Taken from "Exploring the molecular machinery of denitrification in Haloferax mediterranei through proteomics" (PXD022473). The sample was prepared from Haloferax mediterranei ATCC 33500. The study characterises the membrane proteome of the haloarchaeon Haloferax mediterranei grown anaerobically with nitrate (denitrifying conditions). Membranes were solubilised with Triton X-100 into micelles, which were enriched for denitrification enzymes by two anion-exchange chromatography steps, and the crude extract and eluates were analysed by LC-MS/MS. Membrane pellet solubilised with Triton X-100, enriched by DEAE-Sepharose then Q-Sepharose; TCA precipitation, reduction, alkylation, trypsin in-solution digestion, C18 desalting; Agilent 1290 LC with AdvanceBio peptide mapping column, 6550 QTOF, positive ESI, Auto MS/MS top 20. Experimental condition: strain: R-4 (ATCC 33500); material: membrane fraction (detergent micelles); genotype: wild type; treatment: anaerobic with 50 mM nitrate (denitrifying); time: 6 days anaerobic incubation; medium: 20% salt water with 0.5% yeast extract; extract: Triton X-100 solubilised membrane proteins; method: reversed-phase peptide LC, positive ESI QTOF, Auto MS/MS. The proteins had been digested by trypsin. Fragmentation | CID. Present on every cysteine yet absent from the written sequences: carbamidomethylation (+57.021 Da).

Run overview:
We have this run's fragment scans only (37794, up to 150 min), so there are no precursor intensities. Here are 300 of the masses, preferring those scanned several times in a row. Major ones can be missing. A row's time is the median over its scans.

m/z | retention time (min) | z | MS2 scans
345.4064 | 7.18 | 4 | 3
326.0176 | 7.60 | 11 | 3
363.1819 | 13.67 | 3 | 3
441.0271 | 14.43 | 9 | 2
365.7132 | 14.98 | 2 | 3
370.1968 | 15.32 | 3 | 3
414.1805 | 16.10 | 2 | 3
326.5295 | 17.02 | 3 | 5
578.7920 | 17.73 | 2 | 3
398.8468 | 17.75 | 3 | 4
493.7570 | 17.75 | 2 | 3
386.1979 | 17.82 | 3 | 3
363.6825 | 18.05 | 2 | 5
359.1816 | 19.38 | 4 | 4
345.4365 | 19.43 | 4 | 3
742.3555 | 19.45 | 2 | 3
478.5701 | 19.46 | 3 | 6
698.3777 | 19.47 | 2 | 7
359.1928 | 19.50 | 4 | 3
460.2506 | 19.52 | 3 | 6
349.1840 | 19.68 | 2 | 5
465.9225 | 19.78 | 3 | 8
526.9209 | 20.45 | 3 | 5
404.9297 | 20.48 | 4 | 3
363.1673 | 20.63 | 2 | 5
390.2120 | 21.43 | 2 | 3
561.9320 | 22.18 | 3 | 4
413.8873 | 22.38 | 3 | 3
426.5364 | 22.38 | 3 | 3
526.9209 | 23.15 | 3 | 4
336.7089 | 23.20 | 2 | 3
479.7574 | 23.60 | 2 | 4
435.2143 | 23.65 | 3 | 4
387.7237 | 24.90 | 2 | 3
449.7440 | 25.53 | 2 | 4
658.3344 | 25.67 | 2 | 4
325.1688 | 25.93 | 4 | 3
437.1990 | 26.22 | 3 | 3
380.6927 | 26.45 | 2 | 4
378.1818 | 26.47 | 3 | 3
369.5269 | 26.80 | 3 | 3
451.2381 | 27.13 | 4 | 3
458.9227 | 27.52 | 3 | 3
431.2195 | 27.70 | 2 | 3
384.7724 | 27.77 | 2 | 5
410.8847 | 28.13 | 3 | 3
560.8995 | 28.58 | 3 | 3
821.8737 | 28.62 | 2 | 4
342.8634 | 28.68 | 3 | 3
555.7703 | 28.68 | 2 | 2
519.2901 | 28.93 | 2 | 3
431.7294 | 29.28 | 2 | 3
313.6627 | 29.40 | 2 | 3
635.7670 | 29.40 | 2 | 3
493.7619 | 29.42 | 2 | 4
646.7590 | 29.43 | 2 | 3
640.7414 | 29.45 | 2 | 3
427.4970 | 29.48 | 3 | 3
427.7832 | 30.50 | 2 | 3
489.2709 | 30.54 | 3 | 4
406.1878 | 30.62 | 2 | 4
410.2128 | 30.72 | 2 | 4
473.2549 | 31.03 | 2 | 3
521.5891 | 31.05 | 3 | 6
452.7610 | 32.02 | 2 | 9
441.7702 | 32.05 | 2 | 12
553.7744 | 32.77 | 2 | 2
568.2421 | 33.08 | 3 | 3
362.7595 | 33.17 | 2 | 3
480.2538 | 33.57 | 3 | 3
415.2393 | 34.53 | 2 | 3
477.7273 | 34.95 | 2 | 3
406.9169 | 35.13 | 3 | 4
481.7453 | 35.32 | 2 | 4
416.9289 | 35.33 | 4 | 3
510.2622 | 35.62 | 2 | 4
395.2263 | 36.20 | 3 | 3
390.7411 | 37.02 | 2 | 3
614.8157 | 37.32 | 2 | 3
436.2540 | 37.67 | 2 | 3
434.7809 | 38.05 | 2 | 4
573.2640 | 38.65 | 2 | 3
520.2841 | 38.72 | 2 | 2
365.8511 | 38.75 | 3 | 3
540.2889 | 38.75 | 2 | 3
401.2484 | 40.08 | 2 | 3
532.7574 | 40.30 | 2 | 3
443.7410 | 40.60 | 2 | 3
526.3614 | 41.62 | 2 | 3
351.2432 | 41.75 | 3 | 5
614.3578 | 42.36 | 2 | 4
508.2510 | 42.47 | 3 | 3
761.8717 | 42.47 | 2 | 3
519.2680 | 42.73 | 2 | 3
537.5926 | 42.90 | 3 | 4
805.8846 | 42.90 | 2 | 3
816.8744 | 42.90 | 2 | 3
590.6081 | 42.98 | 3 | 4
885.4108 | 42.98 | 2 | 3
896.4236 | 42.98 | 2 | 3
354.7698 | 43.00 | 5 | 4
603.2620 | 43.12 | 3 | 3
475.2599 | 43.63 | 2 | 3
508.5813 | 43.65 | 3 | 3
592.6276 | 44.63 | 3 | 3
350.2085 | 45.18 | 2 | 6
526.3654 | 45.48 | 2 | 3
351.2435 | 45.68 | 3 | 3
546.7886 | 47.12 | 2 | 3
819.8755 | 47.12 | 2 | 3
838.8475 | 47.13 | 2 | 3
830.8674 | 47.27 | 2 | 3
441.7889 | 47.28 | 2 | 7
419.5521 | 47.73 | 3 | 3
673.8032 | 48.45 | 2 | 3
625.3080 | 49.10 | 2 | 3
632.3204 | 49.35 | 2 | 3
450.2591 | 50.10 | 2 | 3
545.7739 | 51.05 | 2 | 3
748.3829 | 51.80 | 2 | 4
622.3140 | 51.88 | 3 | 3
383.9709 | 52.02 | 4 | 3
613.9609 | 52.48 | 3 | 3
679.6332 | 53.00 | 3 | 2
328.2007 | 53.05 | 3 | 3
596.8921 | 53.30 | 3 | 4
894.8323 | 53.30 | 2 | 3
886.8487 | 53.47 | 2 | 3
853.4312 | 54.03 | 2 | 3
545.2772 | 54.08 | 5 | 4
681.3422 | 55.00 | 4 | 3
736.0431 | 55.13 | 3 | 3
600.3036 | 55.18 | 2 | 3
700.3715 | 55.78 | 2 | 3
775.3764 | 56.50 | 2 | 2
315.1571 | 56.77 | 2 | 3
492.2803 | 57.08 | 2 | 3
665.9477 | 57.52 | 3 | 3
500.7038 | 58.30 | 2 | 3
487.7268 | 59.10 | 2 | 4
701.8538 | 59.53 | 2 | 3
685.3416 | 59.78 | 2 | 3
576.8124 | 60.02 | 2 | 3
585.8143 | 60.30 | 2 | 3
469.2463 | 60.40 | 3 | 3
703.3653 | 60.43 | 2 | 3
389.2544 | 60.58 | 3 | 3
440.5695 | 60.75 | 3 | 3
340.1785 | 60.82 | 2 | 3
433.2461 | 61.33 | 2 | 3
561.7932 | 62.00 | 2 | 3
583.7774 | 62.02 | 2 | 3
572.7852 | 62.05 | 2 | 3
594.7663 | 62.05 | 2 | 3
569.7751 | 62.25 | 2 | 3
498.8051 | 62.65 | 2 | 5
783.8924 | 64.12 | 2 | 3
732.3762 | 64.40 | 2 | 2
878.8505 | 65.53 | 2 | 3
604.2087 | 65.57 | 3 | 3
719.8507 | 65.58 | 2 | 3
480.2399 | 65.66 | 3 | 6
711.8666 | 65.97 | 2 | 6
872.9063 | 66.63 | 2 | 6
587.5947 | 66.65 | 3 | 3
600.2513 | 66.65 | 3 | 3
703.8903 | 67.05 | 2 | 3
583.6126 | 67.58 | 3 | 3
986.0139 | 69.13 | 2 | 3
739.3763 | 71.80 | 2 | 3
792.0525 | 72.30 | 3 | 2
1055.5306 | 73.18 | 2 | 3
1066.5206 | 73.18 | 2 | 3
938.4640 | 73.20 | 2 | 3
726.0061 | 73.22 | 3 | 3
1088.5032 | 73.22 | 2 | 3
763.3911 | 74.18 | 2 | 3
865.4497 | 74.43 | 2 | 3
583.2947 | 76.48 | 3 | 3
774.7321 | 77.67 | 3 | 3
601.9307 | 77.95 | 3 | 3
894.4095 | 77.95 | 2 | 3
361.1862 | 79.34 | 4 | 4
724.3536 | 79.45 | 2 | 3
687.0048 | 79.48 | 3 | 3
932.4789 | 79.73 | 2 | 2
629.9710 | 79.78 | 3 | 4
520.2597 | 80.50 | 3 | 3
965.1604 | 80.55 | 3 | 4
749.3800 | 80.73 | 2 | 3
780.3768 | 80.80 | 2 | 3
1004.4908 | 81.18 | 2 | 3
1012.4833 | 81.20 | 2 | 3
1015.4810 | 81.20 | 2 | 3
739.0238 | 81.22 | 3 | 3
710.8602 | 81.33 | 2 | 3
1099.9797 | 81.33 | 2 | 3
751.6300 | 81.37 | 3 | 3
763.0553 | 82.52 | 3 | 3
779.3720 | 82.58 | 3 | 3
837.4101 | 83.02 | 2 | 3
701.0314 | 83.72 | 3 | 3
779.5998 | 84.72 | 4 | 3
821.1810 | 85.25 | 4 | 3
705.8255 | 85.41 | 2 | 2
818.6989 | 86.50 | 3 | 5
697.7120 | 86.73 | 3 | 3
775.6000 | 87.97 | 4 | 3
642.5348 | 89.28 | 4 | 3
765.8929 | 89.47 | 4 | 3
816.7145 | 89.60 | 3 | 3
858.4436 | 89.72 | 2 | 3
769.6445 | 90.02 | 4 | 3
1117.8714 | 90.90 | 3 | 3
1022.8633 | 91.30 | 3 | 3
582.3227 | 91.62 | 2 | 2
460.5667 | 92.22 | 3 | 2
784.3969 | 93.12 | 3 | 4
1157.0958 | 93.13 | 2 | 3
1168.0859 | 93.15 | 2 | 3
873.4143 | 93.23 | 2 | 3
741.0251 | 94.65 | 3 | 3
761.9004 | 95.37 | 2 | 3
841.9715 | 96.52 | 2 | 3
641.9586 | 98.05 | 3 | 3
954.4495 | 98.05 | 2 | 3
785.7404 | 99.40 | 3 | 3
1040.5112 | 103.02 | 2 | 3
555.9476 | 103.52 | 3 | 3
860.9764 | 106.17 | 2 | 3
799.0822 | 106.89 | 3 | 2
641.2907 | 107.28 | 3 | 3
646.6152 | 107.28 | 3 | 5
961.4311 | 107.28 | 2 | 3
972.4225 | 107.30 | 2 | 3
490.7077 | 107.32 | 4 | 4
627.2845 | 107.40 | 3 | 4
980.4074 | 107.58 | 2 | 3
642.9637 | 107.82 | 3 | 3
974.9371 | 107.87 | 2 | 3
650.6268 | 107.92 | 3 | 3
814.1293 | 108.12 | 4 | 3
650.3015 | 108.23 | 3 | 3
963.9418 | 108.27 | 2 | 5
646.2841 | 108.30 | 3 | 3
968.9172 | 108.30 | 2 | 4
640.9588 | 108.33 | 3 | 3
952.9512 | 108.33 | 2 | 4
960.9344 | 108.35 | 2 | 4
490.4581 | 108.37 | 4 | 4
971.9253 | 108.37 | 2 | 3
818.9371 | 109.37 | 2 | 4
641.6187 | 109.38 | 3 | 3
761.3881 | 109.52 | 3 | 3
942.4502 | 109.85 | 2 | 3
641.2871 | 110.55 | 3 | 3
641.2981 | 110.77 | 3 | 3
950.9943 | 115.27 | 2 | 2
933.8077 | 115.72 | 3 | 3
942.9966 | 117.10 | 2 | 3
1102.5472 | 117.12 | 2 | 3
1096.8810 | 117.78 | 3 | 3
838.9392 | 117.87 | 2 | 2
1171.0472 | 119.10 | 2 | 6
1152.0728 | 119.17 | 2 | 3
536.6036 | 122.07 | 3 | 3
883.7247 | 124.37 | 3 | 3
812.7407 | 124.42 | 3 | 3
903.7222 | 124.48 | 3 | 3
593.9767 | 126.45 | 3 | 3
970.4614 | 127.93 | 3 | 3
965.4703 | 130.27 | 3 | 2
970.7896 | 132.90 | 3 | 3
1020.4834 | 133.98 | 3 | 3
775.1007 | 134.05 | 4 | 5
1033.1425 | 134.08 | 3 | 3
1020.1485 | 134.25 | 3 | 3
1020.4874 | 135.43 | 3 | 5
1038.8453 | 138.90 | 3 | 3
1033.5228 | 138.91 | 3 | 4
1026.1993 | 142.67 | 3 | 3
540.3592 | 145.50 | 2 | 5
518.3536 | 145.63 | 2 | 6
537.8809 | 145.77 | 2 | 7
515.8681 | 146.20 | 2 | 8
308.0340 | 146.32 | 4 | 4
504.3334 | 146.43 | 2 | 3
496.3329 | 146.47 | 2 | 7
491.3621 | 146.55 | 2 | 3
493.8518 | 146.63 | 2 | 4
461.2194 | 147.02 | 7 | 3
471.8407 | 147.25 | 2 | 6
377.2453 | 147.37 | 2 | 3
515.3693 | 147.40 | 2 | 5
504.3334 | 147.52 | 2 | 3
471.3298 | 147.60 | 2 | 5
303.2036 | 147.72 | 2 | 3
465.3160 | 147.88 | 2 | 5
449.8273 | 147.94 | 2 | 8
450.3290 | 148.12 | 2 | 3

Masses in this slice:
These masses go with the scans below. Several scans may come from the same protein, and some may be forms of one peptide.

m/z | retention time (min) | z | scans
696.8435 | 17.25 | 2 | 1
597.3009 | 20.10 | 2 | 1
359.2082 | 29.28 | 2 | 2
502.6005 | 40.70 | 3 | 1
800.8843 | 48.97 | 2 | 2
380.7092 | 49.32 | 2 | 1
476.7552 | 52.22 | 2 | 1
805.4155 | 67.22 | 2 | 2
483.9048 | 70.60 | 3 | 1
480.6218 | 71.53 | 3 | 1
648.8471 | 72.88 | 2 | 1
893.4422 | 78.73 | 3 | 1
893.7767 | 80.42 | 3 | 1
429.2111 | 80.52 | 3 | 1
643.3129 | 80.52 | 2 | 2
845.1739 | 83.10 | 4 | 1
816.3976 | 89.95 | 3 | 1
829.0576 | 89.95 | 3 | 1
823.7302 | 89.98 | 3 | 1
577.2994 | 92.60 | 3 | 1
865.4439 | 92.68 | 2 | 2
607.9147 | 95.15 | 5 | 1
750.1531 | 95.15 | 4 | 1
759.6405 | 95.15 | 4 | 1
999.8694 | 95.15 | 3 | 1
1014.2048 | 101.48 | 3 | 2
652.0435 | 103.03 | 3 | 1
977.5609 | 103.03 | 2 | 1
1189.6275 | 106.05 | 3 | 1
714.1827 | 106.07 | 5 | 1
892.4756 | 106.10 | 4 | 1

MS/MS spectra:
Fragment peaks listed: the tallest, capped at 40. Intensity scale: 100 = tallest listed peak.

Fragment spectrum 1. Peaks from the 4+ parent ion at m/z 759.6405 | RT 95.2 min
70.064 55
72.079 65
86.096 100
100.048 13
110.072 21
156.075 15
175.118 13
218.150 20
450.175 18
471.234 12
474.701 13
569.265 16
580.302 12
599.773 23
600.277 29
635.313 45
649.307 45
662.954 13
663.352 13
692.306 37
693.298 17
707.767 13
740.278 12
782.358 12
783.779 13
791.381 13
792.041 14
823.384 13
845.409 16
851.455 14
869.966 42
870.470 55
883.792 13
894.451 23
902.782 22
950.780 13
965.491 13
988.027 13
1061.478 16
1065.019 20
Sequences that fit: unknown

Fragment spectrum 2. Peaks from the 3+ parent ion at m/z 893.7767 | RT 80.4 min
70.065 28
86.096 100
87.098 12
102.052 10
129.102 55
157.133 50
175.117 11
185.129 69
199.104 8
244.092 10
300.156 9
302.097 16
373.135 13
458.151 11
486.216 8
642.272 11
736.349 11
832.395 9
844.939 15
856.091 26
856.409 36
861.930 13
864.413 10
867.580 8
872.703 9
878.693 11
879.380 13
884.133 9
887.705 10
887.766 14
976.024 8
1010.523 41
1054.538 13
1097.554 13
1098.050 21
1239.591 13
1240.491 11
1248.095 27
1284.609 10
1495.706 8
Sequences that fit:
#1 IAN[Deamidated]GESSPVTVKPYELEQFGDLER (90%)
Source protein: NADH dehydrogenase (nuoB, I3R385)
Annotated peaks: imm(L/I) at 86.096, b2 at 185.129, a2 at 157.133, y17 2+ at 1010.523, b9 at 856.409, imm(P) at 70.065, y22 2+ at 1248.095, y19 2+ M+1 at 1098.050, int N[Deamidated]GE at 302.097, precursor-H2O 3+ at 887.766, y22-NH3 2+ at 1239.591, y19 2+ at 1097.554, int AN[Deamidated]GE at 373.135, y14 2+ at 861.930, imm(L/I) M+1 at 87.098, y6 at 736.349, b7-H2O at 642.272, y1 at 175.117, y7 at 864.413, int AN[Deamidated]G at 244.092, b3 at 300.156, y22 3+ at 832.395, y12 at 1495.706, b5 at 486.216

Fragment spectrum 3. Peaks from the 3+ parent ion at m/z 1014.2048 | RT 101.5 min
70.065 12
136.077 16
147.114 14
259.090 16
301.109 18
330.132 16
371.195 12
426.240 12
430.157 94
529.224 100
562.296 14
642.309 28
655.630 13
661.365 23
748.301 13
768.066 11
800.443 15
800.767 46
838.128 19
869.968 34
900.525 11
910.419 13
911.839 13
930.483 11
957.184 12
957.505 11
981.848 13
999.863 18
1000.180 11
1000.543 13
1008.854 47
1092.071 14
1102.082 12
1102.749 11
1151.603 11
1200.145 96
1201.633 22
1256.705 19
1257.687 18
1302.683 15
Sequences that fit:
#1 [Carbamyl]-GAEEVIPVDIHVPGCPPRPEALIYGIAK (40%)
Source protein: NADH dehydrogenase (nuoB, I3R385), if the peptide is right
Annotated peaks: b5 at 529.224, y22 2+ at 1200.145, b4 at 430.157, y16 2+ at 869.968, b6 at 642.309, int PVDIHV at 661.365, y23 2+ at 1256.705, b3 at 301.109, int AEE at 330.132, int EE at 259.090, imm(Y) at 136.077, b12 at 1302.683, int PVDIH at 562.296, y1 at 147.114, y20 2+ at 1102.082, y26 3+ at 957.184, imm(P) at 70.065, y21 2+ at 1151.603

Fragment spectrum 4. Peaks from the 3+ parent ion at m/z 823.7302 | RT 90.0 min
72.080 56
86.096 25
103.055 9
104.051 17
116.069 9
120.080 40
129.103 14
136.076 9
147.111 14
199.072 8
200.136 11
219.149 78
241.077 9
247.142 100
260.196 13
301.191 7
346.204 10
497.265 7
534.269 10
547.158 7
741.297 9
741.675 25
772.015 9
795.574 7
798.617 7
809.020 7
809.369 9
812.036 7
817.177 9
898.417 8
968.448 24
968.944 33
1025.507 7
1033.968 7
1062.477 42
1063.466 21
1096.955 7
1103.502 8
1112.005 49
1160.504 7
Sequences that fit:
#1 FVVGMGSCTISGGPFQEGYNVIK plus a sodium ion in place of a proton (+21.982 Da), site not determined (40%)
Source protein: NADH dehydrogenase (nuoB, I3R385), if the peptide is right
Annotated peaks: b2 at 247.142, a2 at 219.149, imm(V) at 72.080, y21 2+ at 1112.005, y20 2+ at 1062.477, imm(F) at 120.080, y18 2+ M+1 at 968.944, y21 3+ at 741.675, imm(L/I) at 86.096, y18 2+ at 968.448, imm(M) at 104.051, y1-H2O at 129.103, y1 at 147.111, y2 at 260.196, b5 at 534.269, b3 at 346.204, imm(Y) at 136.076, y21-NH3 2+ at 1103.502, y19 2+ at 1033.968

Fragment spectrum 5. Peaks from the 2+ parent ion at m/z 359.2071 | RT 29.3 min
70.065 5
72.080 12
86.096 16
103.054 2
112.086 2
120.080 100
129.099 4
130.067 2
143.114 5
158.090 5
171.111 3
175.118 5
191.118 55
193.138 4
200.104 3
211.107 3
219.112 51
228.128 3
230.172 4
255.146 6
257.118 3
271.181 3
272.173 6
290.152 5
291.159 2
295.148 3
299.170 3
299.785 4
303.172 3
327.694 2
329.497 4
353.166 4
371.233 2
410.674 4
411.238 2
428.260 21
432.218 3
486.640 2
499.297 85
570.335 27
Sequences that fit:
#1 FAAGVPR (99%)
Source protein: NADH dehydrogenase (nuoB, I3R385)
Annotated peaks: imm(F) at 120.080, y5 at 499.297, a2 at 191.118, b2 at 219.112, y6 at 570.335, y4 at 428.260, imm(V) at 72.080, y2 at 272.173, y2-NH3 at 255.146, y1-NH3 at 158.090, y1 at 175.118, imm(P) at 70.065, b3 at 290.152, int AAG at 200.104, int AAGV at 299.170, imm(R-NH3) at 112.086, y4-NH3 at 411.238, y3 at 371.233

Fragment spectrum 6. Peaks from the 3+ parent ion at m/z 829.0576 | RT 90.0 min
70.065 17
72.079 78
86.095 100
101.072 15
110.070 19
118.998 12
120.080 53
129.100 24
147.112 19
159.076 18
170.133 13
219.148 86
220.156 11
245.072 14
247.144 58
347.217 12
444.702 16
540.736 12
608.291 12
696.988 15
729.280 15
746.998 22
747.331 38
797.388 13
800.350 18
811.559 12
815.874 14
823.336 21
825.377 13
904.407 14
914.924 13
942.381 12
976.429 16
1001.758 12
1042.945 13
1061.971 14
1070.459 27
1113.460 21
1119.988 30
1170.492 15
Sequences that fit: unknown

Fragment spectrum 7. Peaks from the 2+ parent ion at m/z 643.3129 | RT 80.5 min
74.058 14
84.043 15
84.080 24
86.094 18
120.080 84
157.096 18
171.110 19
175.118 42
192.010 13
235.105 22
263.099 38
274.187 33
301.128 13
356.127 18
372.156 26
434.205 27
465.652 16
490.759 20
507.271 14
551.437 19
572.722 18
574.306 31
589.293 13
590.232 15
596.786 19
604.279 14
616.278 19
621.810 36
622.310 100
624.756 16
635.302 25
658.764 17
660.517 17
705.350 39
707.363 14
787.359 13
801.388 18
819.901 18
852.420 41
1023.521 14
Sequences that fit:
#1 FDK[Carbamyl]FMNWVR (85%)
Source protein: NADH dehydrogenase (nuoB, I3R385)
Annotated peaks: imm(F) at 120.080, y1 at 175.118, y6 at 852.420, y5 at 705.350, b2 at 263.099, y2 at 274.187, y4 at 574.306, b3 at 434.205, a2 at 235.105, y7 at 1023.521

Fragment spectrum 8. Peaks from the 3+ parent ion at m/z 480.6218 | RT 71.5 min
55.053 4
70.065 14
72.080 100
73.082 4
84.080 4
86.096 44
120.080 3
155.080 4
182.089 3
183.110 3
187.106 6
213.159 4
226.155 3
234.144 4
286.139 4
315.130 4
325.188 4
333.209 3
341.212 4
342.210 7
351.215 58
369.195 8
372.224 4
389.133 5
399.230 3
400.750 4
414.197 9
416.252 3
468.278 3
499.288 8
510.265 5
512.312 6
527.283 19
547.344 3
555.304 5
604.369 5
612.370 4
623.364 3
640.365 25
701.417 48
Sequences that fit:
#1 QADVIIVPGTIVSK (98%)
Source protein: NADH dehydrogenase (nuoB, I3R385)
Annotated peaks: imm(V) at 72.080, y7 2+ at 351.215, y7 at 701.417, imm(L/I) at 86.096, b6 at 640.365, b5 at 527.283, imm(P) at 70.065, b4 at 414.197, a5 at 499.288, y7-H2O 2+ at 342.210, int VS at 187.106, b5-NH3 at 510.265, y6 at 604.369, b3 at 315.130, imm(K-NH3) at 84.080, int PG at 155.080, int VI at 213.159, y2 at 234.144, y8 2+ at 400.750, y12-NH3 2+ at 612.370, int ADV at 286.139, b2-H2O at 182.089, int PGTIV at 468.278, y5 at 547.344, y3 at 333.209

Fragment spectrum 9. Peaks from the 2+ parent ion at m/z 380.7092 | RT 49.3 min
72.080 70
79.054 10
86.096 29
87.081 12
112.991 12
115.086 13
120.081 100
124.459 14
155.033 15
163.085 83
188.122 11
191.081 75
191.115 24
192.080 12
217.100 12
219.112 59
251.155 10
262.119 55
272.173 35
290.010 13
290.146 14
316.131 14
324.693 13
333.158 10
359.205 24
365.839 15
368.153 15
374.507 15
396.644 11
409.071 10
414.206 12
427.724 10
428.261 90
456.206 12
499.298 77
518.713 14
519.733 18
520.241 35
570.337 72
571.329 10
Compared with scan 5, the neutral mass is about 43.00 Da heavier. Shared peaks include scan 5's y2, y4, y5 and y6. Shifted by that mass: scan 5's b2 to 262.119, b3 to 333.158.
Sequences that fit:
#1 [Carbamyl]-FAAGVPR (85%)
Source protein: NADH dehydrogenase (nuoB, I3R385)
Annotated peaks: imm(F) at 120.081, y4 at 428.261, a1 at 163.085, y5 at 499.298, b1 at 191.081, y6 at 570.337, imm(V) at 72.080, b2 at 262.119, y2 at 272.173, b3 at 333.158

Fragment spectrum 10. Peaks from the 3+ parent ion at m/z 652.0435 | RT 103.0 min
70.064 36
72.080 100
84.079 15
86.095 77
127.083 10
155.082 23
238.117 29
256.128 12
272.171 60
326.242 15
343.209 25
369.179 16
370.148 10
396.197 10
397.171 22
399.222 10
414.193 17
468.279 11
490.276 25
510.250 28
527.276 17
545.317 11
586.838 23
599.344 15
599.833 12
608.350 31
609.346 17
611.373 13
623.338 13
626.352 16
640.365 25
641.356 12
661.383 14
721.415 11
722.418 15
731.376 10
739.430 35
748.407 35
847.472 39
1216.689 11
Against scan 8, this peptide measures about 514.27 Da heavier. The peaks in common include scan 8's b4, b5 and b6. Shifted by that mass, divided by the ion's charge: that scan's y2 to 748.407 (y6 here), y3 to 847.472 (y7 here), y7 2+ to 608.350 (y11 2+ here).
Sequences that fit:
#1 QADVIIVPGTIVSK[Carbamyl]FAPR (90%)
Source protein: NADH dehydrogenase (nuoB, I3R385)
Annotated peaks: imm(V) at 72.080, imm(L/I) at 86.095, y2 at 272.171, y7 at 847.472, imm(P) at 70.064, y6 at 748.407, b7 at 739.430, y11 2+ at 608.350, int PGT-H2O at 238.117, b5-NH3 at 510.250, b6 at 640.365, y3 at 343.209, y4 at 490.276, int PG at 155.082, b4-NH3 at 397.171, b4 at 414.193, b5 at 527.276, y11-H2O 2+ at 599.344, int VII at 326.242, b7-NH3 at 722.418, y5 at 661.383, b6-NH3 at 623.338, int PGT at 256.128, y11-NH3 2+ at 599.833, int PGTIV at 468.279, b7-H2O at 721.415, int ADVI at 399.222, y6-NH3 at 731.376

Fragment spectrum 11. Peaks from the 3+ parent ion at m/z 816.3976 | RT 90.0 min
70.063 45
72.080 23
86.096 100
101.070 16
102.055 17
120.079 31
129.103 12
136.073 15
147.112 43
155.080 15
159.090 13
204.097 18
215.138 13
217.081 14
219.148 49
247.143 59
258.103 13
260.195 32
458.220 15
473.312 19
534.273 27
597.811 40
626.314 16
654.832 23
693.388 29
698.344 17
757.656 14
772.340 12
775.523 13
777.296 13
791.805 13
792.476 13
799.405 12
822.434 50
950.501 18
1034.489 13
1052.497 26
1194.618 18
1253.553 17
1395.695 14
Sequences that fit:
#1 FVVGMGSCTISGGPFQEGYNVIK (99%)
Source protein: NADH dehydrogenase (nuoB, I3R385)
Annotated peaks: imm(L/I) at 86.096, b2 at 247.143, y7 at 822.434, a2 at 219.148, imm(P) at 70.063, y1 at 147.112, y10 2+ at 597.811, y2 at 260.195, imm(F) at 120.079, y6 at 693.388, b5 at 534.273, b10 at 1052.497, imm(V) at 72.080, y12 2+ at 654.832, y4 at 473.312, y8 at 950.501, y10 at 1194.618, imm(E) at 102.055, b13 at 1253.553, y13 2+ at 698.344, y11 2+ at 626.314, imm(Q) at 101.070, imm(Y) at 136.073, int GP at 155.080, y13 at 1395.695, b10-H2O at 1034.489, int TI at 215.138, y1-H2O at 129.103

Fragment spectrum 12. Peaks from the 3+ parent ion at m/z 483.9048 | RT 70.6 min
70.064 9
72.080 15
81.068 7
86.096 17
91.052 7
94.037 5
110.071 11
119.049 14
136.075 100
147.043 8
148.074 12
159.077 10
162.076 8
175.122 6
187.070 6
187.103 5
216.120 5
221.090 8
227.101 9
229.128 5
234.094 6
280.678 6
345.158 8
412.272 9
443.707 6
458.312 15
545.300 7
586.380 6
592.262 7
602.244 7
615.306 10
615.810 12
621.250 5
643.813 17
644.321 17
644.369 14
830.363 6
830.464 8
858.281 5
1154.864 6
Sequences that fit:
#1 YGFDHWGELVAR (99%)
Source protein: Acetyltransferase (wecD, I3R7A3)
Annotated peaks: imm(Y) at 136.075, y11 2+ M+1 at 644.321, imm(L/I) at 86.096, y11 2+ at 643.813, imm(V) at 72.080, y4 at 458.312, y6 at 644.369, y10 2+ M+1 at 615.810, imm(H) at 110.071, int GE-CO at 159.077, y10 2+ at 615.306, y7 at 830.464, b2 at 221.090, b5-H2O at 602.244, y1 at 175.122, int GE at 187.070, y2-NH3 at 229.128

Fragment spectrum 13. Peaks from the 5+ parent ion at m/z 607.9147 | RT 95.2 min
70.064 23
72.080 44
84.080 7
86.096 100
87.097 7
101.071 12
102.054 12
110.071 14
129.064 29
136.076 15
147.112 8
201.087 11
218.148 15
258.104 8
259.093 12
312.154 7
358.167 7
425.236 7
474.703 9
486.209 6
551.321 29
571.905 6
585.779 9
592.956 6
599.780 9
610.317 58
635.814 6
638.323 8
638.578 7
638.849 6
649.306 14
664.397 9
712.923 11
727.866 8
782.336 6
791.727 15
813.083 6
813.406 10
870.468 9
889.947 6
Sequences that fit:
#1 GAEEVIPVDIHVPGCPPRPEALIYGIAK plus a calcium ion in place of two protons (+37.947 Da), site not determined (40%)
Source protein: NADH dehydrogenase (nuoB, I3R385), if the peptide is right
Annotated peaks: imm(L/I) at 86.096, imm(V) at 72.080, b2 at 129.064, y5 at 551.321, imm(P) at 70.064, y2 at 218.148, imm(Y) at 136.076, imm(H) at 110.071, b12 2+ at 649.306, a2 at 101.071, int EE at 259.093, imm(E) at 102.054, int AE at 201.087, y13 2+ at 712.923, y6 at 664.397, b11 2+ at 599.780, b3 at 258.104, y1 at 147.112, imm(K-NH3) at 84.080, y22 3+ at 813.083

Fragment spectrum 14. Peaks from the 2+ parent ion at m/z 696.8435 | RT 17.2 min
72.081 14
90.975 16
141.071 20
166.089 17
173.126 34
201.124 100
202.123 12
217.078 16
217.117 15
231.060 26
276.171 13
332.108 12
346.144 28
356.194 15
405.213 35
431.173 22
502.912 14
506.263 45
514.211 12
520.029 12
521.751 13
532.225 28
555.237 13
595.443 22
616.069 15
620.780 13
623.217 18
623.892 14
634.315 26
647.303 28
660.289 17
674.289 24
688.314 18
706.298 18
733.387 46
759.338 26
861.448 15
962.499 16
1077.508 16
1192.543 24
Sequences that fit:
#1 VTDDTQVQTETR (90%)
Source protein: NADH dehydrogenase (nuoB, I3R385)
Annotated peaks: b2 at 201.124, y6 at 733.387, y4 at 506.263, y3 at 405.213, a2 at 173.126, b5 at 532.225, y11 2+ at 647.303, b7 at 759.338, int DD at 231.060, y5 at 634.315, y10 at 1192.543, b4 at 431.173, precursor-NH3 2+ at 688.314, b6 at 660.289, y9 at 1077.508, y8 at 962.499, int QVQ at 356.194, y7 at 861.448, imm(V) at 72.081, y2 at 276.171, int TDD at 332.108, b5-H2O at 514.211

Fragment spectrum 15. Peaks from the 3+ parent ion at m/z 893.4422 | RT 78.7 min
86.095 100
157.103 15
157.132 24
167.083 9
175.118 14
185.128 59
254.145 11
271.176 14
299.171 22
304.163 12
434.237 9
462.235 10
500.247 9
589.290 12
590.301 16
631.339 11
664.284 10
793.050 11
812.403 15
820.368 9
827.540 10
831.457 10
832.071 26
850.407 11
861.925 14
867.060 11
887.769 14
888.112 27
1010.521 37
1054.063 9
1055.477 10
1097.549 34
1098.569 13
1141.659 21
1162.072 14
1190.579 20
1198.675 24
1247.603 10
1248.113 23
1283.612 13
Against scan 2, this peptide measures about 1.00 Da lighter. Shared peaks include that scan's b2, y1, y14 2+, y17 2+ and y19 2+. Moved by the same mass, divided by the ion's charge: that scan's y22 2+ to 1247.603, y22 3+ to 832.071.
Sequences that fit:
#1 IANGESSPVTVKPYELEQFGDLER (90%)
Source protein: NADH dehydrogenase (nuoB, I3R385)
Annotated peaks: imm(L/I) at 86.095, b2 at 185.128, y17 2+ at 1010.521, y19 2+ at 1097.549, y22 3+ at 832.071, a2 at 157.132, y22 2+ M+1 at 1248.113, b3 at 299.171, y21 2+ at 1190.579, y13 2+ at 812.403, y1 at 175.118, precursor-NH3 3+ at 887.769, y20 2+ at 1162.072, a3 at 271.176, y14 2+ at 861.925, y5 at 589.290, y2 at 304.163, y22 2+ at 1247.603

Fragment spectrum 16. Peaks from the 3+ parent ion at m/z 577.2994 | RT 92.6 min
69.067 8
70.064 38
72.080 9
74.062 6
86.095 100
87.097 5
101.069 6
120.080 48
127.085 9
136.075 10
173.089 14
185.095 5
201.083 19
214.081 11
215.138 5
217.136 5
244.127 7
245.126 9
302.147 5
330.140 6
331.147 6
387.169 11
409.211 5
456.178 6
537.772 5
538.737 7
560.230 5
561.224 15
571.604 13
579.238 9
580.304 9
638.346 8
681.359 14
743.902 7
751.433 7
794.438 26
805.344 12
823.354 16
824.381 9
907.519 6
Sequences that fit:
#1 EAFGSSPFILTK[Carbamyl]FDK (40%)
Source protein: NADH dehydrogenase (nuoB, I3R385), if the peptide is right
Annotated peaks: imm(L/I) at 86.095, imm(F) at 120.080, imm(P) at 70.064, y6 at 794.438, b8 at 823.354, b6-H2O at 561.224, a2 at 173.089, y5 at 681.359, b8-H2O at 805.344, b4-H2O at 387.169, b6 at 579.238, y4 at 580.304, int PF at 245.126, y2-H2O at 244.127, y7 at 907.519, b3-H2O at 330.140, y3 at 409.211, imm(L/I) M+1 at 87.097, int LT at 215.138

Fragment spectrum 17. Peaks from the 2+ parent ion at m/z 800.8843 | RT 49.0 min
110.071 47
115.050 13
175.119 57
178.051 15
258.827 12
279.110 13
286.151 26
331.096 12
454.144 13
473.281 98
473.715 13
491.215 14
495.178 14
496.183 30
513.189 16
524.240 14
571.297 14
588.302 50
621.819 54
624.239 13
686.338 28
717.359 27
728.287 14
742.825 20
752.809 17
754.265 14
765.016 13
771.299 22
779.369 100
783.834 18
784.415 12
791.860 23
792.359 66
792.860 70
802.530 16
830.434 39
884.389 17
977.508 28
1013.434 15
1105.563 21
Sequences that fit: no peptide assigned

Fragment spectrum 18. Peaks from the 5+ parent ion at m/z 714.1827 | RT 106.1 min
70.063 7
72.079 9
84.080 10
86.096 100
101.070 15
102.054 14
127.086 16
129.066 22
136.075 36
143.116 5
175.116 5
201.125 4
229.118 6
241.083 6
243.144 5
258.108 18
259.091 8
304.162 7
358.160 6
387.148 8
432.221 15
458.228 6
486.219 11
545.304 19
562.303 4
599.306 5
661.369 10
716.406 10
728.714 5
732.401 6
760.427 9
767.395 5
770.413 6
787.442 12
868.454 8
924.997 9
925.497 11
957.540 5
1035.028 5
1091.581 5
Sequences that fit:
#1 GAEEVIPVDIHVPGCPPRPEALIYGIAK[Carbamyl]LQER (40%)
Source protein: NADH dehydrogenase (nuoB, I3R385), if the peptide is right
Annotated peaks: imm(L/I) at 86.096, imm(Y) at 136.075, b2 at 129.066, y4 at 545.304, b3 at 258.108, a2 at 101.070, y3 at 432.221, imm(E) at 102.054, y6 at 787.442, b5 at 486.219, int PVDIHV at 661.369, y5 at 716.406, imm(V) at 72.079, b4 at 387.148, int EE at 259.091, y2 at 304.162, imm(P) at 70.063, a5 at 458.228, int EE-H2O at 241.083, y6-NH3 at 770.413, int EV at 229.118, int EEV at 358.160, b6 at 599.306, y8 at 957.540, int AK[Carbamyl] at 243.144, y1 at 175.116, int EV-CO at 201.125

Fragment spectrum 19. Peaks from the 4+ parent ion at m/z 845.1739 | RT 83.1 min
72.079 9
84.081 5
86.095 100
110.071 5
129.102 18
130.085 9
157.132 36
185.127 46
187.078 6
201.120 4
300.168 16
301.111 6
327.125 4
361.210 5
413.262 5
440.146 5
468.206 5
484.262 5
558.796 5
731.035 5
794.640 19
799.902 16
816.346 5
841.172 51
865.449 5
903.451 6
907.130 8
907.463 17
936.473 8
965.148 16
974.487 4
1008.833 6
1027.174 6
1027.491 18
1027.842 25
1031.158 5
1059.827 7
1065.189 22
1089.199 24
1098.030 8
Sequences that fit:
#1 IANGESSPVTVKPYELEQFGDLERDEIVDK (90%)
Source protein: NADH dehydrogenase (nuoB, I3R385)
Annotated peaks: imm(L/I) at 86.095, b2 at 185.127, a2 at 157.132, y28 3+ at 1065.189, y1-H2O at 129.102, y23 3+ M+1 at 907.463, y25 3+ at 965.148, imm(V) at 72.079, y1-NH3 at 130.085, y18 2+ at 1098.030, y23 3+ at 907.130, y27 3+ at 1027.174, int NGE at 301.111, y15 2+ at 903.451, imm(K-NH3) at 84.081, y9 2+ at 558.796, b5-NH3 at 468.206, y3 at 361.210

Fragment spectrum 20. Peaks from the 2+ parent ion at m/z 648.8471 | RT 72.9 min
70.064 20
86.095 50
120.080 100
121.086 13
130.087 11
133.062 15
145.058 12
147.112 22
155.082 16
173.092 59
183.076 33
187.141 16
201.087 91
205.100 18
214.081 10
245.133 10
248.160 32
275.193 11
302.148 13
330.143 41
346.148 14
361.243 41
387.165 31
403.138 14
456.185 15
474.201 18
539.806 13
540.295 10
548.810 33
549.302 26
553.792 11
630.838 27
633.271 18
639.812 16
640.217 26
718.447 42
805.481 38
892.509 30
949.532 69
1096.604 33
Sequences that fit:
#1 EAFGSSPFILTK (99%)
Source protein: NADH dehydrogenase (nuoB, I3R385)
Annotated peaks: imm(F) at 120.080, b2 at 201.087, y9 at 949.532, a2 at 173.092, imm(L/I) at 86.095, y6 at 718.447, y3 at 361.243, b3-H2O at 330.143, y7 at 805.481, y10 2+ at 548.810, b2-H2O at 183.076, y10 at 1096.604, y2 at 248.160, b4-H2O at 387.165, y8 at 892.509, y1 at 147.112, imm(P) at 70.064, b5-H2O at 474.201, y10-H2O 2+ at 539.806, y1-NH3 at 130.087, y10-NH3 2+ at 540.295

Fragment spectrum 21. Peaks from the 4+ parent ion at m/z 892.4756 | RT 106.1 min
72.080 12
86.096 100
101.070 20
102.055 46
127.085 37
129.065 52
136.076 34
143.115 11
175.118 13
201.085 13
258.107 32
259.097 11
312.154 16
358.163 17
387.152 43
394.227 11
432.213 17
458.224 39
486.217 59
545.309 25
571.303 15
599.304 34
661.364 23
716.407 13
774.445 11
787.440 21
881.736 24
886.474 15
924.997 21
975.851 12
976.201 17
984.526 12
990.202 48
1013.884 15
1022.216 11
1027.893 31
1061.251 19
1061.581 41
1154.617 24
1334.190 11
Sequences that fit:
#1 GAEEVIPVDIHVPGCPPRPEALIYGIAK[Carbamyl]LQER (40%)
Source protein: NADH dehydrogenase (nuoB, I3R385), if the peptide is right
Annotated peaks: imm(L/I) at 86.096, b5 at 486.217, b2 at 129.065, y26 3+ at 990.202, imm(E) at 102.055, b4 at 387.152, a5 at 458.224, b6 at 599.304, imm(Y) at 136.076, b3 at 258.107, y27 3+ at 1027.893, y4 at 545.309, y20 2+ at 1154.617, int PVDIHV at 661.364, y6 at 787.440, a2 at 101.070, y3 at 432.213, int EEV at 358.163, int PVD at 312.154, y23 3+ at 886.474, y5 at 716.407, y1 at 175.118, int AE at 201.085, imm(V) at 72.080, y6 2+ at 394.227, b25 2+ at 1334.190

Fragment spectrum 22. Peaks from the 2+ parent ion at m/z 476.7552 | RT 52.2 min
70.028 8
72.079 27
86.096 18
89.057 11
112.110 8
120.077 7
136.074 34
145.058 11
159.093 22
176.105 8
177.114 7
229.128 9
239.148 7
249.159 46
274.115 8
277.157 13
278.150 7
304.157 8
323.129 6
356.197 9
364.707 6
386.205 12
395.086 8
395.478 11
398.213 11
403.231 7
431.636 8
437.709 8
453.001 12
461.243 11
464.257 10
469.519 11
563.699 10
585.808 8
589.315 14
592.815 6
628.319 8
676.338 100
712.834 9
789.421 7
Sequences that fit:
#1 YLSWVER (90%)
Source protein: Acetyltransferase (wecD, I3R7A3)
Annotated peaks: y5 at 676.338, a2 at 249.159, imm(Y) at 136.074, imm(V) at 72.079, imm(W) at 159.093, imm(L/I) at 86.096, y4 at 589.315, b2 at 277.157, y3-NH3 at 386.205, y2 at 304.157, y6 at 789.421, y3 at 403.231

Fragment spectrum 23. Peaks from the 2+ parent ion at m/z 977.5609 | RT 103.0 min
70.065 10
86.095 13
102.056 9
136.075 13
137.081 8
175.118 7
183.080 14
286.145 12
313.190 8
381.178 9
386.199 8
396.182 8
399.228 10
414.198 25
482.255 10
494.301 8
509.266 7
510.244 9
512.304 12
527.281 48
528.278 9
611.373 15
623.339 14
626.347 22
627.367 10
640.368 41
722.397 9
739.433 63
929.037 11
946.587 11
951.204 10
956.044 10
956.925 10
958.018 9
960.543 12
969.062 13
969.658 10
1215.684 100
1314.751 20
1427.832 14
Sequences that fit:
#1 QADVIIVPGTIVSK[Carbamyl]FAPR (35%)
Source protein: NADH dehydrogenase (nuoB, I3R385), if the peptide is right
Annotated peaks: y11 at 1215.684, b7 at 739.433, b5 at 527.281, b6 at 640.368, b4 at 414.198, y12 at 1314.751, y13 at 1427.832, b6-NH3 at 623.339, imm(L/I) at 86.095, imm(P) at 70.065, b5-H2O at 509.266, y1 at 175.118

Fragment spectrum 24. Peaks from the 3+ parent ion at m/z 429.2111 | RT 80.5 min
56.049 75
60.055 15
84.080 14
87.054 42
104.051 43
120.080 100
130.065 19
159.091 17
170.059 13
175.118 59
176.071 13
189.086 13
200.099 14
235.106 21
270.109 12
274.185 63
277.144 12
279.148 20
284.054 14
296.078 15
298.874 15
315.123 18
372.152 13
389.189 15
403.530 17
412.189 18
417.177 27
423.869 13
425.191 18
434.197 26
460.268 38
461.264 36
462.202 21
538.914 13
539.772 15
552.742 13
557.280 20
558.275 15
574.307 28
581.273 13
Same neutral mass as scan 7, at another charge and at about the same time. The peaks in common include scan 7's b3, y1, y2 and y4.
Sequences that fit:
#1 FDK[Carbamyl]FMNWVR (60%)
#2 [Carbamyl]-FDKFMNWVR (30%)
Source protein: NADH dehydrogenase (nuoB, I3R385)
Annotated peaks for the leading candidate: imm(F) at 120.080, y2 at 274.185, y1 at 175.118, imm(M) at 104.051, imm(N) at 87.054, y3 at 460.268, y4 at 574.307, b3-NH3 at 417.177, b3 at 434.197, a2 at 235.106, y4-NH3 at 557.280, y4-NH3 2+ at 279.148, imm(W) at 159.091, b4 at 581.273

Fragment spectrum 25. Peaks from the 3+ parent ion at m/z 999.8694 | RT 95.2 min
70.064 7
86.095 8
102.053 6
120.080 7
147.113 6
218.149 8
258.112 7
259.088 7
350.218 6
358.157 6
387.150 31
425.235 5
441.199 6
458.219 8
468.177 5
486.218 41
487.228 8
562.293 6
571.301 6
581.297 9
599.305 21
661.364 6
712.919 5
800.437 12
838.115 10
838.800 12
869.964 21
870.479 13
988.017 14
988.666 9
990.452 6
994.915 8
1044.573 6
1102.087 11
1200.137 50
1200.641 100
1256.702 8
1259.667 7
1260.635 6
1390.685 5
Sequences that fit:
#1 GAEEVIPVDIHVPGCPPRPEALIYGIAK (90%)
Source protein: NADH dehydrogenase (nuoB, I3R385)
Annotated peaks: y22 2+ M+1 at 1200.641, y22 2+ at 1200.137, b5 at 486.218, b4 at 387.150, y16 2+ at 869.964, b6 at 599.305, y18 2+ at 988.017, y20 2+ at 1102.087, b6-H2O at 581.297, imm(L/I) at 86.095, y23 2+ at 1256.702, y2 at 218.149, b12 at 1259.667, b3 at 258.112, imm(P) at 70.064, y1 at 147.113, int IHV at 350.218, imm(E) at 102.053, y19 2+ at 1044.573, int PVDIHV at 661.364, y13 2+ at 712.919

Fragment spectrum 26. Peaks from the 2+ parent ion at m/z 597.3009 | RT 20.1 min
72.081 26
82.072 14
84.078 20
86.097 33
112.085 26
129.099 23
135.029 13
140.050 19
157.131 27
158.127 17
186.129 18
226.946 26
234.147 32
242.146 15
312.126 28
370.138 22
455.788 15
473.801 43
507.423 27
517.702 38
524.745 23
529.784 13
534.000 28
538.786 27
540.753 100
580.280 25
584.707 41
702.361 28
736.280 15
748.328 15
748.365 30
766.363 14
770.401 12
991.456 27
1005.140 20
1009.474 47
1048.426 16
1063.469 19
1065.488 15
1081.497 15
Sequences that fit:
#1 IAGADDRFNSK (90%)
Source protein: NADH dehydrogenase (nuoB, I3R385)
Annotated peaks: y10 2+ at 540.753, y9 at 1009.474, imm(L/I) at 86.097, y2 at 234.147, y6-H2O at 748.365, a2 at 157.131, y9-H2O at 991.456, imm(R-NH3) at 112.085, y10-NH3 at 1063.469, b3 at 242.146

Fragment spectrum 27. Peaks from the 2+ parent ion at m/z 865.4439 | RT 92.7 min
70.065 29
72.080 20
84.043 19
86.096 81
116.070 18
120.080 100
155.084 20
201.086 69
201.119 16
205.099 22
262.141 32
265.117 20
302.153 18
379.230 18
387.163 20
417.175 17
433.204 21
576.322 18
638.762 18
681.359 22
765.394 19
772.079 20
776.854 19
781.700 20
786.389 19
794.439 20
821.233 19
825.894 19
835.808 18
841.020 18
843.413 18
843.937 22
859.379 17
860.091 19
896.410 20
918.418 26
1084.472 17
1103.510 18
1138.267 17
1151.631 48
Sequences that fit:
#1 EAFGSSPFILTK[Carbamyl]FDK (20%)
#2 EAFGSSPFILTKFDK[Carbamyl] (20%)
Source protein: NADH dehydrogenase (nuoB, I3R385), if the peptide is right
Annotated peaks for the leading candidate: imm(F) at 120.080, imm(L/I) at 86.096, b2 at 201.086, y9 at 1151.631, y2 at 262.141, imm(P) at 70.065, b9-H2O at 918.418, y5 at 681.359, b4-H2O at 387.163, y6 at 794.439, imm(E-H2O) at 84.043, y13 2+ at 765.394, y9 2+ at 576.322

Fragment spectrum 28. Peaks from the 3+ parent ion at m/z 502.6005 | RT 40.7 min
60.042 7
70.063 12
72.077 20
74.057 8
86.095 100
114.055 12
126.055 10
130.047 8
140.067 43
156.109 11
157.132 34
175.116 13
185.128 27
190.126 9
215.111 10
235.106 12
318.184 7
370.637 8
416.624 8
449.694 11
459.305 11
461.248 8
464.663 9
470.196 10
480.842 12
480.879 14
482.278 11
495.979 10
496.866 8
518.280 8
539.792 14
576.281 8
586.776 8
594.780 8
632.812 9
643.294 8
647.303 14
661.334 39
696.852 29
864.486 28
Sequences that fit:
#1 IAGADDRFNSK[Carbamyl]LR (85%)
Source protein: NADH dehydrogenase (nuoB, I3R385)
Annotated peaks: imm(L/I) at 86.095, y11 2+ at 661.334, a2 at 157.132, y12 2+ at 696.852, b2 at 185.128, y8 2+ at 539.792, y1 at 175.116, y3 at 459.305, y7 2+ at 482.278, y10 2+ at 632.812

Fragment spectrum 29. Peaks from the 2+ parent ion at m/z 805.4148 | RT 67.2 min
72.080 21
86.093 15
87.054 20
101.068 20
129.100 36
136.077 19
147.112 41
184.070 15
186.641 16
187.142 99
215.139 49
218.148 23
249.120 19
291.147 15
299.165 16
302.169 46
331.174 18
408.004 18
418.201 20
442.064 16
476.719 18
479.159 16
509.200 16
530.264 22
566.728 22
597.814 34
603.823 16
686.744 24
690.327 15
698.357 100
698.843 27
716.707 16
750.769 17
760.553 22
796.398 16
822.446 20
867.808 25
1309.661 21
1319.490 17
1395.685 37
Sequences that fit:
#1 TISGGPFQEGYNVIK (45%)
Source protein: NADH dehydrogenase (nuoB, I3R385), if the peptide is right
Annotated peaks: y13 2+ at 698.357, a2 at 187.142, b2 at 215.139, b3 at 302.169, y1 at 147.112, y13 at 1395.685, y10 2+ at 597.814, imm(V) at 72.080, imm(N) at 87.054, y7 at 822.446, imm(Y) at 136.077, precursor-H2O 2+ at 796.398, imm(L/I) at 86.093

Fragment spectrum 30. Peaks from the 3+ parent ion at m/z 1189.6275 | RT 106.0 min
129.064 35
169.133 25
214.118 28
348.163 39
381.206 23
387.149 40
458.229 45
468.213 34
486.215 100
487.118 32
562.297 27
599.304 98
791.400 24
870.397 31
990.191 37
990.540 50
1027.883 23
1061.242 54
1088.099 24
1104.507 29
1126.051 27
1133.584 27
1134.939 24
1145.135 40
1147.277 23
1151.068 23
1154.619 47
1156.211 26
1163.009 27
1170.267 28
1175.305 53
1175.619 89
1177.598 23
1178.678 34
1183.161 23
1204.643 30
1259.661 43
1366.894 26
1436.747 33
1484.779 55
Sequences that fit: unidentified

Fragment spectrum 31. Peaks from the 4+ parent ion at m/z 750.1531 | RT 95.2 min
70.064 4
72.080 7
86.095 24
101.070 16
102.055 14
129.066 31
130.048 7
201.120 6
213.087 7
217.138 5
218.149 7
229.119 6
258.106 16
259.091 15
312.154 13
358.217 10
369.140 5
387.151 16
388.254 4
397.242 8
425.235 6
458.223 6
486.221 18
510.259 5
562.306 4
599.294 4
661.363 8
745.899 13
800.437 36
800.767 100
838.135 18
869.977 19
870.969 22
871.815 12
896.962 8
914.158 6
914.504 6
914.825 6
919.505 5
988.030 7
Same neutral mass as scan 25, at another charge and at about the same time. Shared peaks include scan 25's b3, b4, b5, b6, y2, y16 2+ and y18 2+.
Sequences that fit:
#1 GAEEVIPVDIHVPGCPPRPEALIYGIAK (90%)
Source protein: NADH dehydrogenase (nuoB, I3R385)
Annotated peaks: y22 3+ M+1 at 800.767, y22 3+ at 800.437, b2 at 129.066, imm(L/I) at 86.095, y16 2+ at 869.977, y23 3+ at 838.135, b5 at 486.221, a2 at 101.070, b4 at 387.151, b3 at 258.106, int EE at 259.091, imm(E) at 102.055, int PVD at 312.154, precursor-NH3 4+ at 745.899, int PVDIHV at 661.363, y2 at 218.149, y18 2+ at 988.030, imm(V) at 72.080, y2-NH3 at 201.120, y25 3+ at 914.158, a5 at 458.223, int EV at 229.119, b4-H2O at 369.140, y17 2+ at 919.505, imm(P) at 70.064, y4 at 388.254, b6 at 599.294

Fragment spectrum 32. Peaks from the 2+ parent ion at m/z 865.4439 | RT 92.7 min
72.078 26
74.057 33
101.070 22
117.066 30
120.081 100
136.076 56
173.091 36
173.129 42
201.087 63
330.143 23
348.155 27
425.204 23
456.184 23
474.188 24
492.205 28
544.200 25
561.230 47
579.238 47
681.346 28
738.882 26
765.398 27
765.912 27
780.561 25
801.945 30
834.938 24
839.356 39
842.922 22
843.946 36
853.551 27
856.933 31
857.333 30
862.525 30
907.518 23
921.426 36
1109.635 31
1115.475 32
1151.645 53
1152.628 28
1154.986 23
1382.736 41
Sequences that fit:
#1 EAFGSSPFILTKFDK[Carbamyl] (30%)
#2 EAFGSSPFILTK[Carbamyl]FDK (10%)
Source protein: NADH dehydrogenase (nuoB, I3R385), if the peptide is right
Annotated peaks for the leading candidate: imm(F) at 120.081, b2 at 201.087, y9 at 1151.645, b6-H2O at 561.230, b6 at 579.238, y12 at 1382.736, a2 at 173.091, precursor-NH3 2+ at 856.933, y5 at 681.346, b5 at 492.205, y13 2+ at 765.398, b3 at 348.155, y7 at 907.518, b3-H2O at 330.143

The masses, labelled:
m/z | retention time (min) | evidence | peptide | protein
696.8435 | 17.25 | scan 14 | VTDDTQVQTETR | nuoB
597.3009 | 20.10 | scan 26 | IAGADDRFNSK | nuoB
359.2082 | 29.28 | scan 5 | FAAGVPR | nuoB
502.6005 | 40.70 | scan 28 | IAGADDRFNSK[Carbamyl]LR | nuoB
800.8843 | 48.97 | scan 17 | unknown | -
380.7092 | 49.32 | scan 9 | [Carbamyl]-FAAGVPR | nuoB
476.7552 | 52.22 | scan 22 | YLSWVER | wecD
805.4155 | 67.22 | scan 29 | TISGGPFQEGYNVIK (only a guess) | nuoB, if the peptide is right
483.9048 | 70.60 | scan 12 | YGFDHWGELVAR | wecD
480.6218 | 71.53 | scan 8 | QADVIIVPGTIVSK | nuoB
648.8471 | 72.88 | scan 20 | EAFGSSPFILTK | nuoB
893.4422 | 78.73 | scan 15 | IANGESSPVTVKPYELEQFGDLER | nuoB
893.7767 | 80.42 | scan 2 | IAN[Deamidated]GESSPVTVKPYELEQFGDLER | nuoB
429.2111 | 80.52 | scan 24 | FDK[Carbamyl]FMNWVR (site uncertain) | nuoB
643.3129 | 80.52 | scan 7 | FDK[Carbamyl]FMNWVR | nuoB
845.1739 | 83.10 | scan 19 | IANGESSPVTVKPYELEQFGDLERDEIVDK | nuoB
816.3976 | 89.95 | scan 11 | FVVGMGSCTISGGPFQEGYNVIK | nuoB
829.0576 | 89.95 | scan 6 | unknown | -
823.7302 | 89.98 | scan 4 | FVVGMGSCTISGGPFQEGYNVIK plus a sodium ion in place of a proton (+21.982 Da), site not determined (only a guess) | nuoB, if the peptide is right
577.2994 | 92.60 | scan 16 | EAFGSSPFILTK[Carbamyl]FDK (only a guess) | nuoB, if the peptide is right
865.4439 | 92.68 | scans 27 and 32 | EAFGSSPFILTKFDK[Carbamyl] (only a guess) | nuoB, if the peptide is right
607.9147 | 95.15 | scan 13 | GAEEVIPVDIHVPGCPPRPEALIYGIAK with a calcium ion in place of two protons (+37.947 Da) (unlocalised) (only a guess) | nuoB, if the peptide is right
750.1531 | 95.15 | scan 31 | GAEEVIPVDIHVPGCPPRPEALIYGIAK | nuoB
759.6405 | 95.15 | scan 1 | unknown | -
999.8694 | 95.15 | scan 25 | GAEEVIPVDIHVPGCPPRPEALIYGIAK | nuoB
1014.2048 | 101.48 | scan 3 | [Carbamyl]-GAEEVIPVDIHVPGCPPRPEALIYGIAK (only a guess) | nuoB, if the peptide is right
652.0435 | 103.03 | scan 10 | QADVIIVPGTIVSK[Carbamyl]FAPR | nuoB
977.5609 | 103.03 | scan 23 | QADVIIVPGTIVSK[Carbamyl]FAPR (only a guess) | nuoB, if the peptide is right
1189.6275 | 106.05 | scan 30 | unknown | -
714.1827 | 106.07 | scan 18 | GAEEVIPVDIHVPGCPPRPEALIYGIAK[Carbamyl]LQER (only a guess) | nuoB, if the peptide is right
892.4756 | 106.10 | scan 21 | GAEEVIPVDIHVPGCPPRPEALIYGIAK[Carbamyl]LQER (only a guess) | nuoB, if the peptide is right

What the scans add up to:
- Scans 2, 5, 7, 8, 9, 10, 11, 14, 15, 19, 20, 24, 25, 26, 28 and 31: 12 peptides of NADH dehydrogenase (nuoB, I3R385). These scans cover residues 9-20, 24-57, 88-94, 99-116, 129-179 and 184-213 of its 233 residues. Scans 3, 4, 13, 16, 18, 21, 23, 27, 29 and 32 may belong here too.
- Scans 12 and 22: 2 peptides of Acetyltransferase (wecD, I3R7A3). These scans cover residues 57-63 and 162-173 of its 175 residues.